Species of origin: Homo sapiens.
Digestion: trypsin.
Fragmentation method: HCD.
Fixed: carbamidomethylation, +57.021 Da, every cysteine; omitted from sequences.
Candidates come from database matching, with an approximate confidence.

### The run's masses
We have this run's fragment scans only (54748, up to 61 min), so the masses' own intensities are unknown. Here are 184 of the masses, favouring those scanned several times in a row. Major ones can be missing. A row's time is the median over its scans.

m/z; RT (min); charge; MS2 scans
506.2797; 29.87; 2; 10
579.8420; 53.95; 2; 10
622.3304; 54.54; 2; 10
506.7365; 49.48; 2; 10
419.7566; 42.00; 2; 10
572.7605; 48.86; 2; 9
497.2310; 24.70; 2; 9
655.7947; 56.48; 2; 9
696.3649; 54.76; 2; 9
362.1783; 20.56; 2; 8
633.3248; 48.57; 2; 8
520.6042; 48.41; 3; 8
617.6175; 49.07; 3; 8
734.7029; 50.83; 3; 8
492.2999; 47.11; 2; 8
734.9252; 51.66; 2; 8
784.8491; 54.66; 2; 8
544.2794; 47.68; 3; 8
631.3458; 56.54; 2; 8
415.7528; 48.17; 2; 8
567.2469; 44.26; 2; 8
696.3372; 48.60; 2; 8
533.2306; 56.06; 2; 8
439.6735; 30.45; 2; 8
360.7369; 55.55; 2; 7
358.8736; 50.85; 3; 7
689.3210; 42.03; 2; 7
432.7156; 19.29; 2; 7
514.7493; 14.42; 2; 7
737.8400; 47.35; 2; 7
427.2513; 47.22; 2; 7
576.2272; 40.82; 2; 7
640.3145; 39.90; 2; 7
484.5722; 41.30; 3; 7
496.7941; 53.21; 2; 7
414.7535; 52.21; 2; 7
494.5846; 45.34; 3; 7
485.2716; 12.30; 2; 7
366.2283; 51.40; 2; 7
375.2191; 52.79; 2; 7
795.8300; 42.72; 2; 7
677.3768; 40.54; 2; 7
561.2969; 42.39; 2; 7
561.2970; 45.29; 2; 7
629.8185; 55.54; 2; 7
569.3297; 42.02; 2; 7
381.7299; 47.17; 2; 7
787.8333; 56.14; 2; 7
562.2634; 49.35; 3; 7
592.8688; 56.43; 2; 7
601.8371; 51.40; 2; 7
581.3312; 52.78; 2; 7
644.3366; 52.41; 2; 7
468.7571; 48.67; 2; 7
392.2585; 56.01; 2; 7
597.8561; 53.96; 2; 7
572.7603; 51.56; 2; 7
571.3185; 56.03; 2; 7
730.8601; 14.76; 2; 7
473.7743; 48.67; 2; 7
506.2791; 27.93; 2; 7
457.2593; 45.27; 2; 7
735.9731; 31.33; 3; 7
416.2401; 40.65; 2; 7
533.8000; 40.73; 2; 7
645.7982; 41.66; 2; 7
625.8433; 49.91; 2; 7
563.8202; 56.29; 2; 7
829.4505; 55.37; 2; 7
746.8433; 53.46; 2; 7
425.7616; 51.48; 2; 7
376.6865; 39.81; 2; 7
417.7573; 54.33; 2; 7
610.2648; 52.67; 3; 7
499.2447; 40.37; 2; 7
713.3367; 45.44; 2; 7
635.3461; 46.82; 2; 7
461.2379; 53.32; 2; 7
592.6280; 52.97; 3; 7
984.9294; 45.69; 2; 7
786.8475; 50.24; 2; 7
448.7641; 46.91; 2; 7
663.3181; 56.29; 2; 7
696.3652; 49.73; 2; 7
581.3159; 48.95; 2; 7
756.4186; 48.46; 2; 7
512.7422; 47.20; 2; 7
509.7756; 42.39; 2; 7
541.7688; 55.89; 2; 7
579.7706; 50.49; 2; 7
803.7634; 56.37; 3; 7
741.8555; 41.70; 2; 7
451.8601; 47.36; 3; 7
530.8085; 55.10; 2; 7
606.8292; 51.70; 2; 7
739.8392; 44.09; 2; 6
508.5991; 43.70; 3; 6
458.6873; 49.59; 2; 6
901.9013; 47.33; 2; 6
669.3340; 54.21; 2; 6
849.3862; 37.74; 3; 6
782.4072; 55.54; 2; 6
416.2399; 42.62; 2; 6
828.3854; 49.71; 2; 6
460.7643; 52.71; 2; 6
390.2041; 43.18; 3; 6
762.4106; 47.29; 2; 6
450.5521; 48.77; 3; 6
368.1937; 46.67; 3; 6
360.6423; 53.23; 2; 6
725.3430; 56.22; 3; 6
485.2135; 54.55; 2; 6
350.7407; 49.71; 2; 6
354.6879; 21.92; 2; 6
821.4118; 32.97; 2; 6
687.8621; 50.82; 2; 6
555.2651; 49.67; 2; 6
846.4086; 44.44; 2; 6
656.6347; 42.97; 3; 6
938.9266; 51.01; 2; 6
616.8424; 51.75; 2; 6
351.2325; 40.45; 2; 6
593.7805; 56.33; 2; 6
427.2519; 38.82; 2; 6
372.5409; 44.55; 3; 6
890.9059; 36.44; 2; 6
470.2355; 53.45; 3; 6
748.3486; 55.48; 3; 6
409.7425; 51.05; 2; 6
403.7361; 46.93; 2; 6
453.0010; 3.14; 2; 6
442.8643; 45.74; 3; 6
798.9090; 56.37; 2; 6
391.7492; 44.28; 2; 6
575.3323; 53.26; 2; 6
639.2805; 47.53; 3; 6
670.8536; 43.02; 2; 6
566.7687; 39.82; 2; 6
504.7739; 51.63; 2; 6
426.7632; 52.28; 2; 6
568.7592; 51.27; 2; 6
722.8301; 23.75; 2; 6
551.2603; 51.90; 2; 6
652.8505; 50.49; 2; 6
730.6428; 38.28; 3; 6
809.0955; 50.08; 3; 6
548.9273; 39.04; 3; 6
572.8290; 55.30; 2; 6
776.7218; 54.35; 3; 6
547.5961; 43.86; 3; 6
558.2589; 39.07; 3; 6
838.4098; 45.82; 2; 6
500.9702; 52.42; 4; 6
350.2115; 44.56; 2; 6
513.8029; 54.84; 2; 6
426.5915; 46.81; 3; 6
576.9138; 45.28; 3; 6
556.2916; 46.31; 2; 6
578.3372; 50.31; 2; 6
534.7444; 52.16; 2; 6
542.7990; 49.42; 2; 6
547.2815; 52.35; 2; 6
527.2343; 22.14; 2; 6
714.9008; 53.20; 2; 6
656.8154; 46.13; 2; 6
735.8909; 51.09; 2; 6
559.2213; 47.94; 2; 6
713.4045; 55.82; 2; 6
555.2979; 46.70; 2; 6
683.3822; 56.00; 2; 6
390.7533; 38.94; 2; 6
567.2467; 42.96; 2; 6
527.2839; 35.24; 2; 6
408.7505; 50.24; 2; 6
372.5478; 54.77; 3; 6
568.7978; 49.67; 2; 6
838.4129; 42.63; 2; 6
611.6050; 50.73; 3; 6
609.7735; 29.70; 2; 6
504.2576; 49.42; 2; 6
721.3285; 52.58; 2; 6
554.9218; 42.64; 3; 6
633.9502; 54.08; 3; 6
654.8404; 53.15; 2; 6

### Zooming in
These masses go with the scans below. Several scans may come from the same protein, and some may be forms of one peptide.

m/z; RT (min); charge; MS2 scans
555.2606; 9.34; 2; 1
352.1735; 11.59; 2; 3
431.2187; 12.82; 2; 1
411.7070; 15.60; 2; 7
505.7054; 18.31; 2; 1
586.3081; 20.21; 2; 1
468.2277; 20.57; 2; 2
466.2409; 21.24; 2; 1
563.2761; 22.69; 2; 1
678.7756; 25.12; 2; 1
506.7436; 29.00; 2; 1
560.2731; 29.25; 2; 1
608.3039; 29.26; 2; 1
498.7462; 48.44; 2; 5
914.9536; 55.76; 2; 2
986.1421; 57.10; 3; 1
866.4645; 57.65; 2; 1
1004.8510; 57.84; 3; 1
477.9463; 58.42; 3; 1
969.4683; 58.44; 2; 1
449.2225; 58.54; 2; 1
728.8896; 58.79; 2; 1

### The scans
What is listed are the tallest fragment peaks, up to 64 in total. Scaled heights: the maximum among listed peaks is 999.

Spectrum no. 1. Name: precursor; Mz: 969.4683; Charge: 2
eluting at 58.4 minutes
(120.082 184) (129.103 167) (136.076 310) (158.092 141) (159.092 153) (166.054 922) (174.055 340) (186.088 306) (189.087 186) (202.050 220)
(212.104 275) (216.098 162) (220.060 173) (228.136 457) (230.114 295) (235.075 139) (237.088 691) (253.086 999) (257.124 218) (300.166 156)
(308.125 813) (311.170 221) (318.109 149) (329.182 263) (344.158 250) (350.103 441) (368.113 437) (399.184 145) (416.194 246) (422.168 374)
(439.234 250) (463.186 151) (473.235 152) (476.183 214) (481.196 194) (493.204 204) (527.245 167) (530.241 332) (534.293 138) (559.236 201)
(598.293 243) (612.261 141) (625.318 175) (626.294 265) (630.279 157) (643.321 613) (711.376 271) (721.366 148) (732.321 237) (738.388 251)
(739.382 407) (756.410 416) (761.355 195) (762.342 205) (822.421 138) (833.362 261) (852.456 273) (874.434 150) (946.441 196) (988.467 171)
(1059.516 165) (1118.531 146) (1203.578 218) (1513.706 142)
Best match: YAPTEAQLNAVDALIDSM(ox) (confidence 90%)
Identified fragments: 136.076 [Imm-Y], 166.054 [y(1)], 189.087 [y(2)-CH4SO], 235.075 [y(2)-H2O], 253.086 [y(2)], 350.103 [y(3)-H2O], 368.113 [y(3)], 463.186 [y(4)-H2O], 481.196 [y(4)], 527.245 [internal PTEAQ], 761.355 [b(7)], 762.342 [y(7)-H2O], 874.434 [b(8)], 988.467 [b(9)], 1059.516 [b(10)]

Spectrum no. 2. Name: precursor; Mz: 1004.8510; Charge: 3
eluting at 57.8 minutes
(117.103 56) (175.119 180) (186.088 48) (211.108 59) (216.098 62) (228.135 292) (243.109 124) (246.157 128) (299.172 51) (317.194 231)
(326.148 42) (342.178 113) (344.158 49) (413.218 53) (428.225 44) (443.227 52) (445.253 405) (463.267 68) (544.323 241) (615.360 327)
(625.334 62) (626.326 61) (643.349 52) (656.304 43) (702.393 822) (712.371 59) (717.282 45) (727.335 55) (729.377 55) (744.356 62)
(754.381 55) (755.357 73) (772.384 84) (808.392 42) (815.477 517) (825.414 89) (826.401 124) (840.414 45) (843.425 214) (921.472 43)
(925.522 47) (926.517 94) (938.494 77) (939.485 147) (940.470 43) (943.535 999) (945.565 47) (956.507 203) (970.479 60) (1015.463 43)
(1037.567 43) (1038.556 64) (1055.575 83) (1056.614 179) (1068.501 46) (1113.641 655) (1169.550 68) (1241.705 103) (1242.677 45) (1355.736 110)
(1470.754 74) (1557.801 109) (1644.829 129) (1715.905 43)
Best match: VQNTSLEAIVQNASSDNQGIQLSAVQAAR (confidence 99%)
Identified fragments: 175.119 [y(1)], 186.088 [internal NA], 211.108 [b(2)-NH3], 216.098 [internal NT], 228.135 [b(2)], 243.109 [internal QN], 246.157 [y(2)], 299.172 [internal QGI], 317.194 [y(3)], 326.148 [internal QNT-H2O], 342.178 [b(3)], 344.158 [internal QNT], 413.218 [internal VQNA], 428.225 [y(4)-NH3], 443.227 [b(4)], 445.253 [y(4)], 463.267 [y(9)-H2O²⁺], 544.323 [y(5)], 615.360 [y(6)], 625.334 [b(6)-H2O], 643.349 [b(6)], 702.393 [y(7)], 754.381 [b(7)-H2O], 755.357 [b(7)-NH3], 772.384 [b(7)], 815.477 [y(8)], 825.414 [b(8)-H2O], 826.401 [b(8)-NH3], 843.425 [b(8)], 925.522 [y(9)-H2O], 938.494 [b(9)-H2O], 939.485 [b(9)-NH3], 943.535 [y(9)], 956.507 [b(9)], 970.479 [y(19)-H2O²⁺], 1037.567 [b(10)-H2O], 1038.556 [b(10)-NH3], 1055.575 [b(10)], 1056.614 [y(10)], 1113.641 [y(11)], 1241.705 [y(12)], 1355.736 [y(13)], 1557.801 [y(15)], 1644.829 [y(16)]

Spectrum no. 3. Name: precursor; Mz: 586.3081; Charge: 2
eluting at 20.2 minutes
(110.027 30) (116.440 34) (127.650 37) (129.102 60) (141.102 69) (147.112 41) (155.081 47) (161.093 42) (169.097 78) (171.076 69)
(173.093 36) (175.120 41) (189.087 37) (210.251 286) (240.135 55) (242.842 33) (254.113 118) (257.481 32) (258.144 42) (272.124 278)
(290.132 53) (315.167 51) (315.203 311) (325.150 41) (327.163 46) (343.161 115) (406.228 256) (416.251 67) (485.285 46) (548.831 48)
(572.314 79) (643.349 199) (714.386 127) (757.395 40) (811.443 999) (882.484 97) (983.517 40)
Best match: TSTAPAASPNVR (confidence 99%)
Identified fragments: 141.102 [internal AP-CO], 155.081 [internal TA-H2O], 161.093 [a(2)], 169.097 [internal AP], 171.076 [b(2)-H2O], 173.093 [internal TA], 175.120 [y(1)], 189.087 [b(2)], 240.135 [internal APA], 272.124 [b(3)-H2O], 290.132 [b(3)], 327.163 [internal PAAS], 343.161 [b(4)-H2O], 406.228 [y(8)²⁺], 485.285 [y(4)], 572.314 [y(5)], 643.349 [y(6)], 714.386 [y(7)], 811.443 [y(8)], 882.484 [y(9)], 983.517 [y(10)]

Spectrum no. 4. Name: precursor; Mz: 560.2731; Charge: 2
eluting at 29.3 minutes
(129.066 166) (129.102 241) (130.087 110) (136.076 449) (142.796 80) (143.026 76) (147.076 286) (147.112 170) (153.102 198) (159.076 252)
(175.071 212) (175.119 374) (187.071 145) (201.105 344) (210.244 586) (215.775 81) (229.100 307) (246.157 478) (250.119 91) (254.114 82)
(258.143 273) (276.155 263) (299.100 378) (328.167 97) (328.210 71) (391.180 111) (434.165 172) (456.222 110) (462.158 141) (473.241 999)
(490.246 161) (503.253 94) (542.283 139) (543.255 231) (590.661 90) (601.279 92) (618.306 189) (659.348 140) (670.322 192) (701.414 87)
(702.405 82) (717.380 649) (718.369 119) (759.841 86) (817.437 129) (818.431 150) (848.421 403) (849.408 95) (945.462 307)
Best match: SSPMVQVDEK (confidence 99%)
Identified fragments: 129.102 [y(1)-H2O], 130.087 [y(1)-NH3], 147.076 [a(2)], 147.112 [y(1)], 175.071 [b(2)], 254.114 [b(3)-H2O], 258.143 [y(2)-H2O], 276.155 [y(2)], 328.167 [internal PMV], 391.180 [y(3)], 473.241 [y(8)²⁺], 490.246 [y(4)], 601.279 [y(5)-NH3], 618.306 [y(5)], 670.322 [internal PMVQVD], 717.380 [y(6)], 848.421 [y(7)], 945.462 [y(8)]

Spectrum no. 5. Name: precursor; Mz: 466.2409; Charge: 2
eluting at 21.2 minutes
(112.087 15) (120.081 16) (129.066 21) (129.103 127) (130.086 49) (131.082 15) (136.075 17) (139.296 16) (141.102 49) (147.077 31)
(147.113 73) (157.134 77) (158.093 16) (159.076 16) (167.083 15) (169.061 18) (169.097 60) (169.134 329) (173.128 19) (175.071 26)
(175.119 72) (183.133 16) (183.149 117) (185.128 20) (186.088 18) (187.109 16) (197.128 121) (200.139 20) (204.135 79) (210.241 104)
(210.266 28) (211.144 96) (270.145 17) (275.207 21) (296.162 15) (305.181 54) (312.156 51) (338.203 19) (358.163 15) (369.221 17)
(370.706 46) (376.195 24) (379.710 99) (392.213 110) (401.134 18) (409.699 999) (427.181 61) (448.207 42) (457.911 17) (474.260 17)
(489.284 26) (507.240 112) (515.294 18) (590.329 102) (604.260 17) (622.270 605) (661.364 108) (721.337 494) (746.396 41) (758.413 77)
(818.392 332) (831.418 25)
Best match: LPVDDSTGK (confidence 99%)
Identified fragments: 129.103 [y(1)-H2O], 130.086 [y(1)-NH3], 131.082 [internal TG-CO], 147.113 [y(1)], 159.076 [internal TG], 169.134 [internal PV-CO], 183.149 [a(2)], 187.109 [y(2)-NH3], 197.128 [internal PV], 204.135 [y(2)], 211.144 [b(2)], 305.181 [y(3)], 312.156 [internal PVD], 392.213 [y(4)], 409.699 [y(8)²⁺], 427.181 [internal PVDD], 507.240 [y(5)], 604.260 [y(6)-H2O], 622.270 [y(6)], 721.337 [y(7)], 818.392 [y(8)]

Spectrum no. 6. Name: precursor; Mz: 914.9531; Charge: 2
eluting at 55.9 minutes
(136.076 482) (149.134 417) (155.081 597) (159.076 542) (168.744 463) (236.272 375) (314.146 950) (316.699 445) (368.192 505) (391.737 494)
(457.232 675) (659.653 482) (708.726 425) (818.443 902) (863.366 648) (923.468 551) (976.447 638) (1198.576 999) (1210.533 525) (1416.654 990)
Best match: GANAVGYTNYPDNVVFK (confidence 45%)
Identified fragments: 136.076 [Imm-Y], 314.146 [b(4)], 818.443 [y(7)], 1416.654 [y(12)]

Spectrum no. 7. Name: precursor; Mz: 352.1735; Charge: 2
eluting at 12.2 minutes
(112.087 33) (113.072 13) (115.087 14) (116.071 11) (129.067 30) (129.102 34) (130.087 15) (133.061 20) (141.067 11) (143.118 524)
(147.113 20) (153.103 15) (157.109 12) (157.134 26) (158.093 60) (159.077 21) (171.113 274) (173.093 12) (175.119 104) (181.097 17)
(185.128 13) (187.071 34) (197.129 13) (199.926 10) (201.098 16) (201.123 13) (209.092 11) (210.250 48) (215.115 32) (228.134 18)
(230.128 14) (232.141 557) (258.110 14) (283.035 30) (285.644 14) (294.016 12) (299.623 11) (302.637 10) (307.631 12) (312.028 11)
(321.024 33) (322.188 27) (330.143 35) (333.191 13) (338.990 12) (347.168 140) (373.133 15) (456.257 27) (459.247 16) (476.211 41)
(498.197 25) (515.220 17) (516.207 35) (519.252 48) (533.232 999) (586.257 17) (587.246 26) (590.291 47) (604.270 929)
Best match: LGGDDAR (confidence 40%)
Identified fragments: 112.087 [Imm-R-NH3], 143.118 [a(2)], 153.103 [b(2)-H2O], 157.109 [y(1)-H2O], 158.093 [y(1)-NH3], 159.077 [internal DA-CO], 171.113 [b(2)], 175.119 [y(1)], 187.071 [internal DA], 228.134 [b(3)], 476.211 [y(4)], 515.220 [y(5)-H2O], 516.207 [y(5)-NH3], 533.232 [y(5)]

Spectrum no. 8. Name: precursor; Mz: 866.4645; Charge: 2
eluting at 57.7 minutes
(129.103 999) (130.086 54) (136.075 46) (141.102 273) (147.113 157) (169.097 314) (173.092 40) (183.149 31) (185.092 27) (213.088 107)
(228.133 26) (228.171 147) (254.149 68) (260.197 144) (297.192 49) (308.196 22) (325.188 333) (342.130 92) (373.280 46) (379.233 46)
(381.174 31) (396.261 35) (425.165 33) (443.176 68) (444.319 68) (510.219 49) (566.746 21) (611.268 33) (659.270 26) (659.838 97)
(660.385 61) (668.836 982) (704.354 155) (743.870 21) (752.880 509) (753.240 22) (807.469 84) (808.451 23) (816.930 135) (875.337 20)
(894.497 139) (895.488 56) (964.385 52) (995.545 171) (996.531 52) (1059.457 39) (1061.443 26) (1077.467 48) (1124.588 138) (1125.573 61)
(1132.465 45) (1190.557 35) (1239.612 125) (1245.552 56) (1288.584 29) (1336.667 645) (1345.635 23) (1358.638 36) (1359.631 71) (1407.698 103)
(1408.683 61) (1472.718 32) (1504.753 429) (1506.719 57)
Best match: VKPAPDETSFSEALLK (confidence 99%)
Identified fragments: 129.103 [y(1)-H2O], 130.086 [y(1)-NH3], 141.102 [internal PA-CO], 147.113 [y(1)], 169.097 [internal PA], 185.092 [internal PD-CO], 213.088 [internal PD], 228.171 [b(2)], 260.197 [y(2)], 297.192 [internal KPA], 308.196 [b(3)-NH3], 342.130 [internal PDE], 373.280 [y(3)], 379.233 [b(4)-NH3], 381.174 [internal PAPD], 396.261 [b(4)], 443.176 [internal PDET], 444.319 [y(4)], 510.219 [internal PAPDE], 611.268 [internal PAPDET], 659.838 [y(12)-H2O²⁺], 668.836 [y(12)²⁺], 704.354 [y(13)²⁺], 743.870 [y(14)-H2O²⁺], 752.880 [y(14)²⁺], 807.469 [y(7)], 816.930 [y(15)²⁺], 894.497 [y(8)], 995.545 [y(9)], 1124.588 [y(10)], 1239.612 [y(11)], 1336.667 [y(12)], 1359.631 [b(13)], 1407.698 [y(13)], 1472.718 [b(14)], 1504.753 [y(14)]

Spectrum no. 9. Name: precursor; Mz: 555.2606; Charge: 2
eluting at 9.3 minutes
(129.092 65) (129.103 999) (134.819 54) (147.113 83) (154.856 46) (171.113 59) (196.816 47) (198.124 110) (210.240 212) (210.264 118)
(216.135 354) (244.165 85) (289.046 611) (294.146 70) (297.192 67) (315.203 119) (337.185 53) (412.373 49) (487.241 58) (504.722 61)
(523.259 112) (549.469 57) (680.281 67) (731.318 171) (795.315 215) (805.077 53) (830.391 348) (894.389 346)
Best match: SKVDEEQM(ox)K (confidence 99%)
Identified fragments: 129.103 [y(1)-H2O], 147.113 [y(1)], 198.124 [b(2)-H2O], 216.135 [b(2)], 294.146 [y(2)], 297.192 [b(3)-H2O], 315.203 [b(3)], 523.259 [p-CH4SO²⁺], 731.318 [y(6)-CH4SO], 795.315 [y(6)], 830.391 [y(7)-CH4SO], 894.389 [y(7)]

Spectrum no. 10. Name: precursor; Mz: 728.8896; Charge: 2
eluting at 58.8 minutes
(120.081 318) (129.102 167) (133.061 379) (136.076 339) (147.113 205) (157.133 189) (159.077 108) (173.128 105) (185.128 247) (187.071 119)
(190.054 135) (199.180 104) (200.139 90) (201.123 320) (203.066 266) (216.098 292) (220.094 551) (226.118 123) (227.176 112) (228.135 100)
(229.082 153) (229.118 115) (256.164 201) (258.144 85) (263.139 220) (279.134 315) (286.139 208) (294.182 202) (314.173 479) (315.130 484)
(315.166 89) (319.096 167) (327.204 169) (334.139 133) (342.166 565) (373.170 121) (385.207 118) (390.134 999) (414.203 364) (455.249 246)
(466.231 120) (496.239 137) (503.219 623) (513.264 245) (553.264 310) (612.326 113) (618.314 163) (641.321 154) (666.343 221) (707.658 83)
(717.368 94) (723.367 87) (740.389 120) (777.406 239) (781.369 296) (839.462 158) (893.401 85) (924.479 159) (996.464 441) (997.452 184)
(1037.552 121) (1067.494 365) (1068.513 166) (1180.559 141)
Best match: DAQVVQVVLDGLSN (confidence 99%)
Identified fragments: 133.061 [y(1)], 159.077 [a(2)], 187.071 [b(2)], 203.066 [y(2)-NH3], 220.094 [y(2)], 258.144 [internal GLS], 286.139 [internal LDG], 315.130 [b(3)], 315.166 [y(3)-H2O], 327.204 [internal QVV], 373.170 [y(4)-NH3], 385.207 [internal VLDG], 414.203 [b(4)], 496.239 [b(5)-NH3], 513.264 [b(5)], 618.314 [y(6)], 641.321 [b(6)], 717.368 [y(7)], 723.367 [b(7)-NH3], 740.389 [b(7)], 839.462 [b(8)]

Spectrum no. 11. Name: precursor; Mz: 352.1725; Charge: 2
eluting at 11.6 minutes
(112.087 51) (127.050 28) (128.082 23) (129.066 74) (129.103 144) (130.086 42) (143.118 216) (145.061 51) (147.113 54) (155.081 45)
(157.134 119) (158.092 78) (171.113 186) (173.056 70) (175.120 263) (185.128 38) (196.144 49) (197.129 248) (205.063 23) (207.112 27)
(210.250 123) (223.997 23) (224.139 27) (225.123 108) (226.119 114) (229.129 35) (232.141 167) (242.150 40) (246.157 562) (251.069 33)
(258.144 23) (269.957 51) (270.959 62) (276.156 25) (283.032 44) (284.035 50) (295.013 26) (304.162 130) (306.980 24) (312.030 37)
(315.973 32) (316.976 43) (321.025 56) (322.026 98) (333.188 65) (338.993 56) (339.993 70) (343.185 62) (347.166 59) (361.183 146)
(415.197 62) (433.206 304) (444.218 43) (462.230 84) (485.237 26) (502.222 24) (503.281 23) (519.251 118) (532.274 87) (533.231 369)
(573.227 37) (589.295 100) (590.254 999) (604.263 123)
Best match: LGGDDAR (confidence 98%)
Identified fragments: 112.087 [Imm-R-NH3], 143.118 [a(2)], 145.061 [internal GD-CO], 158.092 [y(1)-NH3], 171.113 [b(2)], 173.056 [internal GD], 175.120 [y(1)], 229.129 [y(2)-NH3], 246.157 [y(2)], 361.183 [y(3)], 533.231 [y(5)], 573.227 [y(6)-NH3], 590.254 [y(6)]

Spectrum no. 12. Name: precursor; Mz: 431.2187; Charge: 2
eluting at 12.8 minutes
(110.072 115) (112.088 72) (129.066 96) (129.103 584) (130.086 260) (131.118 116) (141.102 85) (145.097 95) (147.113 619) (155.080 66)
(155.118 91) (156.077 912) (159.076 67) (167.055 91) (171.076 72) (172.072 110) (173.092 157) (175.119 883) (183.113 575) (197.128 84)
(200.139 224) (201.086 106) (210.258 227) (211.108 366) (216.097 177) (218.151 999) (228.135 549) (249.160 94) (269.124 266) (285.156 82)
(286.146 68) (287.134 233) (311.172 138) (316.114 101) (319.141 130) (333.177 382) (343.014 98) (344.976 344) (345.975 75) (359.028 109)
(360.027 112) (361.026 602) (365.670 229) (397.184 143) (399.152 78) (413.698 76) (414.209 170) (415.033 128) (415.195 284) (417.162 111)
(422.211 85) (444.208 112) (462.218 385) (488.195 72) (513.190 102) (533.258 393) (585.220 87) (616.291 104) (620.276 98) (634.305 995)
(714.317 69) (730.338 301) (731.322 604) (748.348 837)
Best match: LNTAEDAK (confidence 99%)
Identified fragments: 129.103 [y(1)-H2O], 130.086 [y(1)-NH3], 145.097 [internal TA-CO], 147.113 [y(1)], 173.092 [internal TA], 200.139 [a(2)], 201.086 [internal AE], 211.108 [b(2)-NH3], 216.097 [internal NT], 218.151 [y(2)], 228.135 [b(2)], 269.124 [internal NTA-H2O], 287.134 [internal NTA], 311.172 [b(3)-H2O], 316.114 [internal AED], 333.177 [y(3)], 365.670 [y(7)-H2O²⁺], 417.162 [internal TAED], 422.211 [p-H2O²⁺], 444.208 [y(4)-H2O], 462.218 [y(4)], 533.258 [y(5)], 616.291 [y(6)-H2O], 634.305 [y(6)], 730.338 [y(7)-H2O], 731.322 [y(7)-NH3], 748.348 [y(7)]

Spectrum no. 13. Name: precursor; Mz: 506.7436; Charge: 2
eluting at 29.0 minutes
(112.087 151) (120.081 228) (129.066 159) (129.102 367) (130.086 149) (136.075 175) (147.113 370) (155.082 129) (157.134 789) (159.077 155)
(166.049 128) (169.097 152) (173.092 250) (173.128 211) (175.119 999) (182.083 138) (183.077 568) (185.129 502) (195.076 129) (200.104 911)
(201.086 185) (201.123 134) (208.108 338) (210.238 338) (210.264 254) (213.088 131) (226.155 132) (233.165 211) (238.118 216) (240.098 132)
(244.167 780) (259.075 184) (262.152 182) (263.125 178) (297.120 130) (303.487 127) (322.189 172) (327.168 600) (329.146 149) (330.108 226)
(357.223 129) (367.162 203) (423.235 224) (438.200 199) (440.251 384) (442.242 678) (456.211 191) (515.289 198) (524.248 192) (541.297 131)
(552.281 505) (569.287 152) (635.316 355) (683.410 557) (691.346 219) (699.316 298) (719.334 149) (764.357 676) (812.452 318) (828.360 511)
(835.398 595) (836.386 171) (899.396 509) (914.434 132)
Best match: LAEM(ox)ETFR (confidence 99%)
Identified fragments: 112.087 [Imm-R-NH3], 120.081 [Imm-F], 157.134 [a(2)], 175.119 [y(1)], 185.129 [b(2)], 322.189 [y(2)], 423.235 [y(3)], 552.281 [y(4)], 635.316 [y(5)-CH4SO], 699.316 [y(5)], 764.357 [y(6)-CH4SO], 828.360 [y(6)], 835.398 [y(7)-CH4SO], 899.396 [y(7)]

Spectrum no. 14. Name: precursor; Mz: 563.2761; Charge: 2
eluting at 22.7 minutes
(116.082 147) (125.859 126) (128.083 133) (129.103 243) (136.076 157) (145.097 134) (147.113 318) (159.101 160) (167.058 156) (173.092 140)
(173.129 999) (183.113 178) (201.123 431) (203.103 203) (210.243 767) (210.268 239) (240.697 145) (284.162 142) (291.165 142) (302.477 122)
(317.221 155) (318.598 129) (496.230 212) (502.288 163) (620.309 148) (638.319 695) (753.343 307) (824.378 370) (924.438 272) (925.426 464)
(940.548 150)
Best match: VTTADP(ox)YASGK (confidence 70%)
Identified fragments: 129.103 [y(1)-H2O], 136.076 [Imm-Y], 145.097 [internal TA-CO], 147.113 [y(1)], 173.092 [internal TA], 173.129 [a(2)], 183.113 [b(2)-H2O], 201.123 [b(2)], 203.103 [internal TT], 284.162 [b(3)-H2O], 291.165 [y(3)], 620.309 [y(6)-H2O], 638.319 [y(6)], 753.343 [y(7)], 824.378 [y(8)], 925.426 [y(9)]

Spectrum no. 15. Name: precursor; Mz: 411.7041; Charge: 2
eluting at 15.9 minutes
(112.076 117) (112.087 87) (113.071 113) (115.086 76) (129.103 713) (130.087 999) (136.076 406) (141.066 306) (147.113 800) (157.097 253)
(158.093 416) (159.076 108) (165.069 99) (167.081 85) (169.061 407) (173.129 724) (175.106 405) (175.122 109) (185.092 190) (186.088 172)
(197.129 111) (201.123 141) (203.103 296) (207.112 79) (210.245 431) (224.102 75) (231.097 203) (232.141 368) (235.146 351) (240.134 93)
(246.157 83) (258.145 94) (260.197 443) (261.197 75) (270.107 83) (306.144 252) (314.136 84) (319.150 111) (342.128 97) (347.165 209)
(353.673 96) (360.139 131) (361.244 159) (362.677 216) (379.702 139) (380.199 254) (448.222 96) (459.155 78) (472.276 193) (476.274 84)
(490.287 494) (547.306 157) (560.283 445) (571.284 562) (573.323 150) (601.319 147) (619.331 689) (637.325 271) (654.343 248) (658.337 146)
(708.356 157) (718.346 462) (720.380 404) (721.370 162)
Best match: NAM(ox)TELK (confidence 98%)
Identified fragments: 129.103 [y(1)-H2O], 130.087 [y(1)-NH3], 147.113 [y(1)], 158.093 [a(2)], 169.061 [b(2)-NH3], 186.088 [b(2)], 260.197 [y(2)], 472.276 [y(4)-H2O], 490.287 [y(4)], 573.323 [y(5)-CH4SO], 637.325 [y(5)], 708.356 [y(6)]

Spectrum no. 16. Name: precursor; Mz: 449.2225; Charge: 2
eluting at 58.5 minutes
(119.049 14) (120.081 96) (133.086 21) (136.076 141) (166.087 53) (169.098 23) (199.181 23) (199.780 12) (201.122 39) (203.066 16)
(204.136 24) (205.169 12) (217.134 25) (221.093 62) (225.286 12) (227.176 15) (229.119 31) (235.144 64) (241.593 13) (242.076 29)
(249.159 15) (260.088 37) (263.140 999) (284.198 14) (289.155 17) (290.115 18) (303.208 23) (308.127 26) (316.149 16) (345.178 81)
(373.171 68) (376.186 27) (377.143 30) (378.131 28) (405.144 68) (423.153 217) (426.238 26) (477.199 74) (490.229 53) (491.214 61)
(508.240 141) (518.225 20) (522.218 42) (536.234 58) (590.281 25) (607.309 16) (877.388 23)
Best match: YGSDIVPF (confidence 99%)
Identified fragments: 120.081 [Imm-F], 136.076 [Imm-Y], 166.087 [y(1)], 201.122 [internal DI-CO], 203.066 [internal SD], 221.093 [b(2)], 229.119 [internal DI], 242.076 [internal GSD-H2O], 260.088 [internal GSD], 263.140 [y(2)], 290.115 [b(3)-H2O], 308.127 [b(3)], 316.149 [internal SDI], 373.171 [internal GSDI], 405.144 [b(4)-H2O], 423.153 [b(4)], 508.240 [a(5)], 518.225 [b(5)-H2O], 536.234 [b(5)]

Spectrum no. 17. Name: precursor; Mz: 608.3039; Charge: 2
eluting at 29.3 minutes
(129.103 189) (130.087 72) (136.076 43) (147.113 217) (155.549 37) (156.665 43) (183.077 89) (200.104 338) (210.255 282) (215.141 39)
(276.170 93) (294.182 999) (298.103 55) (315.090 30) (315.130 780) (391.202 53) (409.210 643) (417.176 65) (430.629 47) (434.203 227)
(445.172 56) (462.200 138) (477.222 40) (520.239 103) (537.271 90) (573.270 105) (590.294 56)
Best match: unknown

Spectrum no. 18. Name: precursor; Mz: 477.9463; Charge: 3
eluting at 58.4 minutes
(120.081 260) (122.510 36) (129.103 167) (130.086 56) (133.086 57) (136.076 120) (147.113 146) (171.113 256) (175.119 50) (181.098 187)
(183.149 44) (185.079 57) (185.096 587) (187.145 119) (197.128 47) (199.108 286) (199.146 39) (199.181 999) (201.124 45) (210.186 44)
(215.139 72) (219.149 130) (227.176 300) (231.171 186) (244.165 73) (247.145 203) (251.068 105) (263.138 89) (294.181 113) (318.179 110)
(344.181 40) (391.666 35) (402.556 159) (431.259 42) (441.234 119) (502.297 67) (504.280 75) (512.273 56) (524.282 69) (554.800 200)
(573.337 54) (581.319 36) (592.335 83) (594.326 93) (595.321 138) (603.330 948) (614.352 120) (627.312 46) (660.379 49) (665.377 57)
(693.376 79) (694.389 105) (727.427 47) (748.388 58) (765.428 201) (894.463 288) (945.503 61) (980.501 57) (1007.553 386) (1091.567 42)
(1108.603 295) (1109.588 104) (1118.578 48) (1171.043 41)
Best match: no reliable match

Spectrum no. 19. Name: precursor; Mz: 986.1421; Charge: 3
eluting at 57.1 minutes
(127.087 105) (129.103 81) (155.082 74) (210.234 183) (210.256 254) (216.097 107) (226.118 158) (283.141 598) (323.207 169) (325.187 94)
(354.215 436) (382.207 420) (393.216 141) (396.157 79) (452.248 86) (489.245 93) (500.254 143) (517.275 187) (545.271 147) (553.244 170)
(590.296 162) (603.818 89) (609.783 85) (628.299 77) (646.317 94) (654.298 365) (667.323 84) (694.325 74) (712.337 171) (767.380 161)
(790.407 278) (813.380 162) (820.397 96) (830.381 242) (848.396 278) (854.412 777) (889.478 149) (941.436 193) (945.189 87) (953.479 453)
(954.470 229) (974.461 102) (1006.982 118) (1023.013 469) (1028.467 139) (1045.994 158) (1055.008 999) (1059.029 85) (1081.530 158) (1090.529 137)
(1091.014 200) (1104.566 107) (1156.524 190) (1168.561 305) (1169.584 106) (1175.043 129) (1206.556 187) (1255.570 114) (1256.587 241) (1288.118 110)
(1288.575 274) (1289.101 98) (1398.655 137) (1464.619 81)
Best match: GPQVYTMAPPKEEMTQSQVSITCM(ox)VK (confidence 99%)
Identified fragments: 127.087 [a(2)], 129.103 [y(1)-H2O], 155.082 [b(2)], 216.097 [internal QS], 226.118 [internal PQ], 283.141 [b(3)], 323.207 [internal PPK], 325.187 [internal PQV], 354.215 [a(4)], 382.207 [b(4)], 393.216 [y(3)], 396.157 [internal YTM], 452.248 [internal PPKE], 489.245 [y(4)-CH4SO], 517.275 [a(5)], 545.271 [b(5)], 553.244 [y(4)], 590.296 [y(5)-CH4SO], 628.299 [b(6)-H2O], 646.317 [b(6)], 654.298 [y(5)], 712.337 [internal PPKEEM], 767.380 [y(6)], 790.407 [y(7)-CH4SO], 820.397 [a(8)], 830.381 [b(8)-H2O], 848.396 [b(8)], 854.412 [y(7)], 889.478 [y(8)-CH4SO], 953.479 [y(8)], 1045.994 [y(18)-H2O²⁺], 1055.008 [y(18)²⁺], 1081.530 [y(9)], 1090.529 [y(19)²⁺], 1104.566 [y(10)-CH4SO], 1168.561 [y(10)], 1206.556 [y(21)²⁺], 1288.118 [y(22)²⁺]

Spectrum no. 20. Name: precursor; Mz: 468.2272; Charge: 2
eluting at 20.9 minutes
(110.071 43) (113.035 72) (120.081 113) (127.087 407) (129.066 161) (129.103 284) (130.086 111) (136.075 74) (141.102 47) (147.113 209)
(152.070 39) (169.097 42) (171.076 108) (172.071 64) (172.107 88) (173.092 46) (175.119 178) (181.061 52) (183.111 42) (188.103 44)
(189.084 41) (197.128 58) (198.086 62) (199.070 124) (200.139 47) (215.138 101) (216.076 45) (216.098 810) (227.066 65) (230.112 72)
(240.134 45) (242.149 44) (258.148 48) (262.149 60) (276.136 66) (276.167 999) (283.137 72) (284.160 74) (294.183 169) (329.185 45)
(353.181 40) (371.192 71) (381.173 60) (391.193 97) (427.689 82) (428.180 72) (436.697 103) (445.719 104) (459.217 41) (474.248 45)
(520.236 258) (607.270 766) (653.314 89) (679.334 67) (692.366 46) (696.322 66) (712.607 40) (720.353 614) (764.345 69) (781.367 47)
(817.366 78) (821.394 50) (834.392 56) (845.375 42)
Best match: TNLSEDTR (confidence 99%)
Identified fragments: 175.119 [y(1)], 188.103 [a(2)], 198.086 [b(2)-H2O], 199.070 [b(2)-NH3], 216.098 [b(2)], 276.167 [y(2)], 329.185 [b(3)], 391.193 [y(3)], 459.217 [p-H2O²⁺], 520.236 [y(4)], 607.270 [y(5)], 720.353 [y(6)], 817.366 [y(7)-NH3], 834.392 [y(7)]

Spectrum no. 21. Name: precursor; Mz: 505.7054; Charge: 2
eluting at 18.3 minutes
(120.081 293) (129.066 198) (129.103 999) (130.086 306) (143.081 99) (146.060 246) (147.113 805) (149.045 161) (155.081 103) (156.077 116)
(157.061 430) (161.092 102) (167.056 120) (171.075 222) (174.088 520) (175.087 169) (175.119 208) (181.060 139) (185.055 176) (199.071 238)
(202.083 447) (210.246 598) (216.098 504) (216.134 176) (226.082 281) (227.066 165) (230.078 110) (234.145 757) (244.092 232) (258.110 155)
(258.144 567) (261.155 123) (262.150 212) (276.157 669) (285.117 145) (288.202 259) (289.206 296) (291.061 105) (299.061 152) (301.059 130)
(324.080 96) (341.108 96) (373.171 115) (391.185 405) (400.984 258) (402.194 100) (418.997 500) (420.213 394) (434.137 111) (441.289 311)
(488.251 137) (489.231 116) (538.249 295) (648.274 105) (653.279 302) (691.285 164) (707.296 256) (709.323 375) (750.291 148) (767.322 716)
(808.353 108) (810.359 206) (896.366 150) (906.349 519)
Best match: NENDFDEK (confidence 99%)
Identified fragments: 120.081 [Imm-F], 129.103 [y(1)-H2O], 130.086 [y(1)-NH3], 147.113 [y(1)], 216.098 [a(2)], 226.082 [b(2)-H2O], 227.066 [b(2)-NH3], 244.092 [b(2)], 258.144 [y(2)-H2O], 276.157 [y(2)], 341.108 [b(3)-NH3], 373.171 [y(3)-H2O], 391.185 [y(3)], 538.249 [y(4)], 653.279 [y(5)], 750.291 [y(6)-NH3], 767.322 [y(6)], 896.366 [y(7)]

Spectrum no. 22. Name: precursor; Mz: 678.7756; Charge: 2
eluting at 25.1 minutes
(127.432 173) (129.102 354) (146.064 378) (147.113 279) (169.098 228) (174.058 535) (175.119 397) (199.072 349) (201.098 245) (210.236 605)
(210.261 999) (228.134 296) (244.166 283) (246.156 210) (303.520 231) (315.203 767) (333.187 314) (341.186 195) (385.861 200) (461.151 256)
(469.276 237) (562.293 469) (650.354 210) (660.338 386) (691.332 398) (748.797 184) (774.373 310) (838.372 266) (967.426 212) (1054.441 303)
Best match: (ac)-MESEM(ox)ETQSAR (confidence 99%)
Identified fragments: 146.064 [a(1)], 174.058 [b(1)], 175.119 [y(1)], 246.156 [y(2)], 333.187 [y(3)], 562.293 [y(5)], 691.332 [y(6)], 774.373 [y(7)-CH4SO], 838.372 [y(7)], 967.426 [y(8)], 1054.441 [y(9)]

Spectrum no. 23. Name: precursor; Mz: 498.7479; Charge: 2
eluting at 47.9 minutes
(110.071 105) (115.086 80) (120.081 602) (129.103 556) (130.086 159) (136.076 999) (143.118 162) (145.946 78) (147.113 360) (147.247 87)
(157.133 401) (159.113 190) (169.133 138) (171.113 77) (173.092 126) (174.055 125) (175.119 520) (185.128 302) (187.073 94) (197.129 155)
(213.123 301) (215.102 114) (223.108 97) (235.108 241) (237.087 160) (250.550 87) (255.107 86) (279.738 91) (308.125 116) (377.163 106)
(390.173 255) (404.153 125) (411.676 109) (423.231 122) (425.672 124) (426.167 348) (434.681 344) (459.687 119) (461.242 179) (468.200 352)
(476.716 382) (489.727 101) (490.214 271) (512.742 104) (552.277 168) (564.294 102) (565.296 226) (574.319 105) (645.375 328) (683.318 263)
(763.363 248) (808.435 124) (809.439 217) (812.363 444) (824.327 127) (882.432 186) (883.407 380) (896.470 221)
Relative to scan 13, the neutral mass is about 15.99 Da lighter. Shared peaks include that scan's b(2), y(1), y(3) and y(4). Moved by the same mass: that scan's y(5) to 683.318, y(6) to 812.363, y(7) to 883.407.
Best match: LAEMETFR (confidence 99%)
Identified fragments: 120.081 [Imm-F], 157.133 [a(2)], 175.119 [y(1)], 185.128 [b(2)], 423.231 [y(3)], 552.277 [y(4)], 683.318 [y(5)], 812.363 [y(6)], 883.407 [y(7)]

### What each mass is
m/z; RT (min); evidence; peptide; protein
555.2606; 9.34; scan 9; SKVDEEQM(ox)K; XRCC5
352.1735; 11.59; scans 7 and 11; LGGDDAR; HEXIM1
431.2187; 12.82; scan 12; LNTAEDAK; RANGAP1
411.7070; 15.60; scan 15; NAM(ox)TELK; CERT1
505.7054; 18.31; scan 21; NENDFDEK; MIER1
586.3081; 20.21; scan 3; TSTAPAASPNVR; PC
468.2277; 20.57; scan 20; TNLSEDTR; EIF3G
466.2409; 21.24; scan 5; LPVDDSTGK; SLC4A1AP
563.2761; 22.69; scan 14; VTTADP(ox)YASGK (uncertain); MRPL19, if the peptide is right
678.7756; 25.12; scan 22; (ac)-MESEM(ox)ETQSAR; PNO1
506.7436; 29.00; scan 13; LAEM(ox)ETFR; CERT1
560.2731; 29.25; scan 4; SSPMVQVDEK; LARP4
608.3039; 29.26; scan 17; not assigned; -
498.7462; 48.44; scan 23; LAEMETFR; CERT1
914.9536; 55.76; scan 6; GANAVGYTNYPDNVVFK (only a guess); PC, if the peptide is right
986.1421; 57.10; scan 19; GPQVYTMAPPKEEMTQSQVSITCM(ox)VK; -
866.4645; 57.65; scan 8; VKPAPDETSFSEALLK; ILF2
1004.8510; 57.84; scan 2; VQNTSLEAIVQNASSDNQGIQLSAVQAAR; KPNA4
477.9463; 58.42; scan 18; not assigned; -
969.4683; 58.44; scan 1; YAPTEAQLNAVDALIDSM(ox); XRCC5
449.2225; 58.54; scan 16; YGSDIVPF; XRCC5
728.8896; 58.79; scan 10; DAQVVQVVLDGLSN; KPNA4

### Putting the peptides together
- Scans 1, 9 and 16: 3 peptides of X-ray repair cross-complementing protein 5 (XRCC5, P13010). These scans cover residues 316-332 and 444-461 of its 732 residues.
- Scans 2 and 10: 2 peptides of Importin subunit alpha-3 (KPNA4, O00629). These scans cover residues 68-96 and 424-437 of its 521 residues.
- Scans 13, 15 and 23: 2 peptides of Ceramide transfer protein (CERT1, Q9Y5P4). These scans cover residues 161-168 and 293-299 of its 624 residues.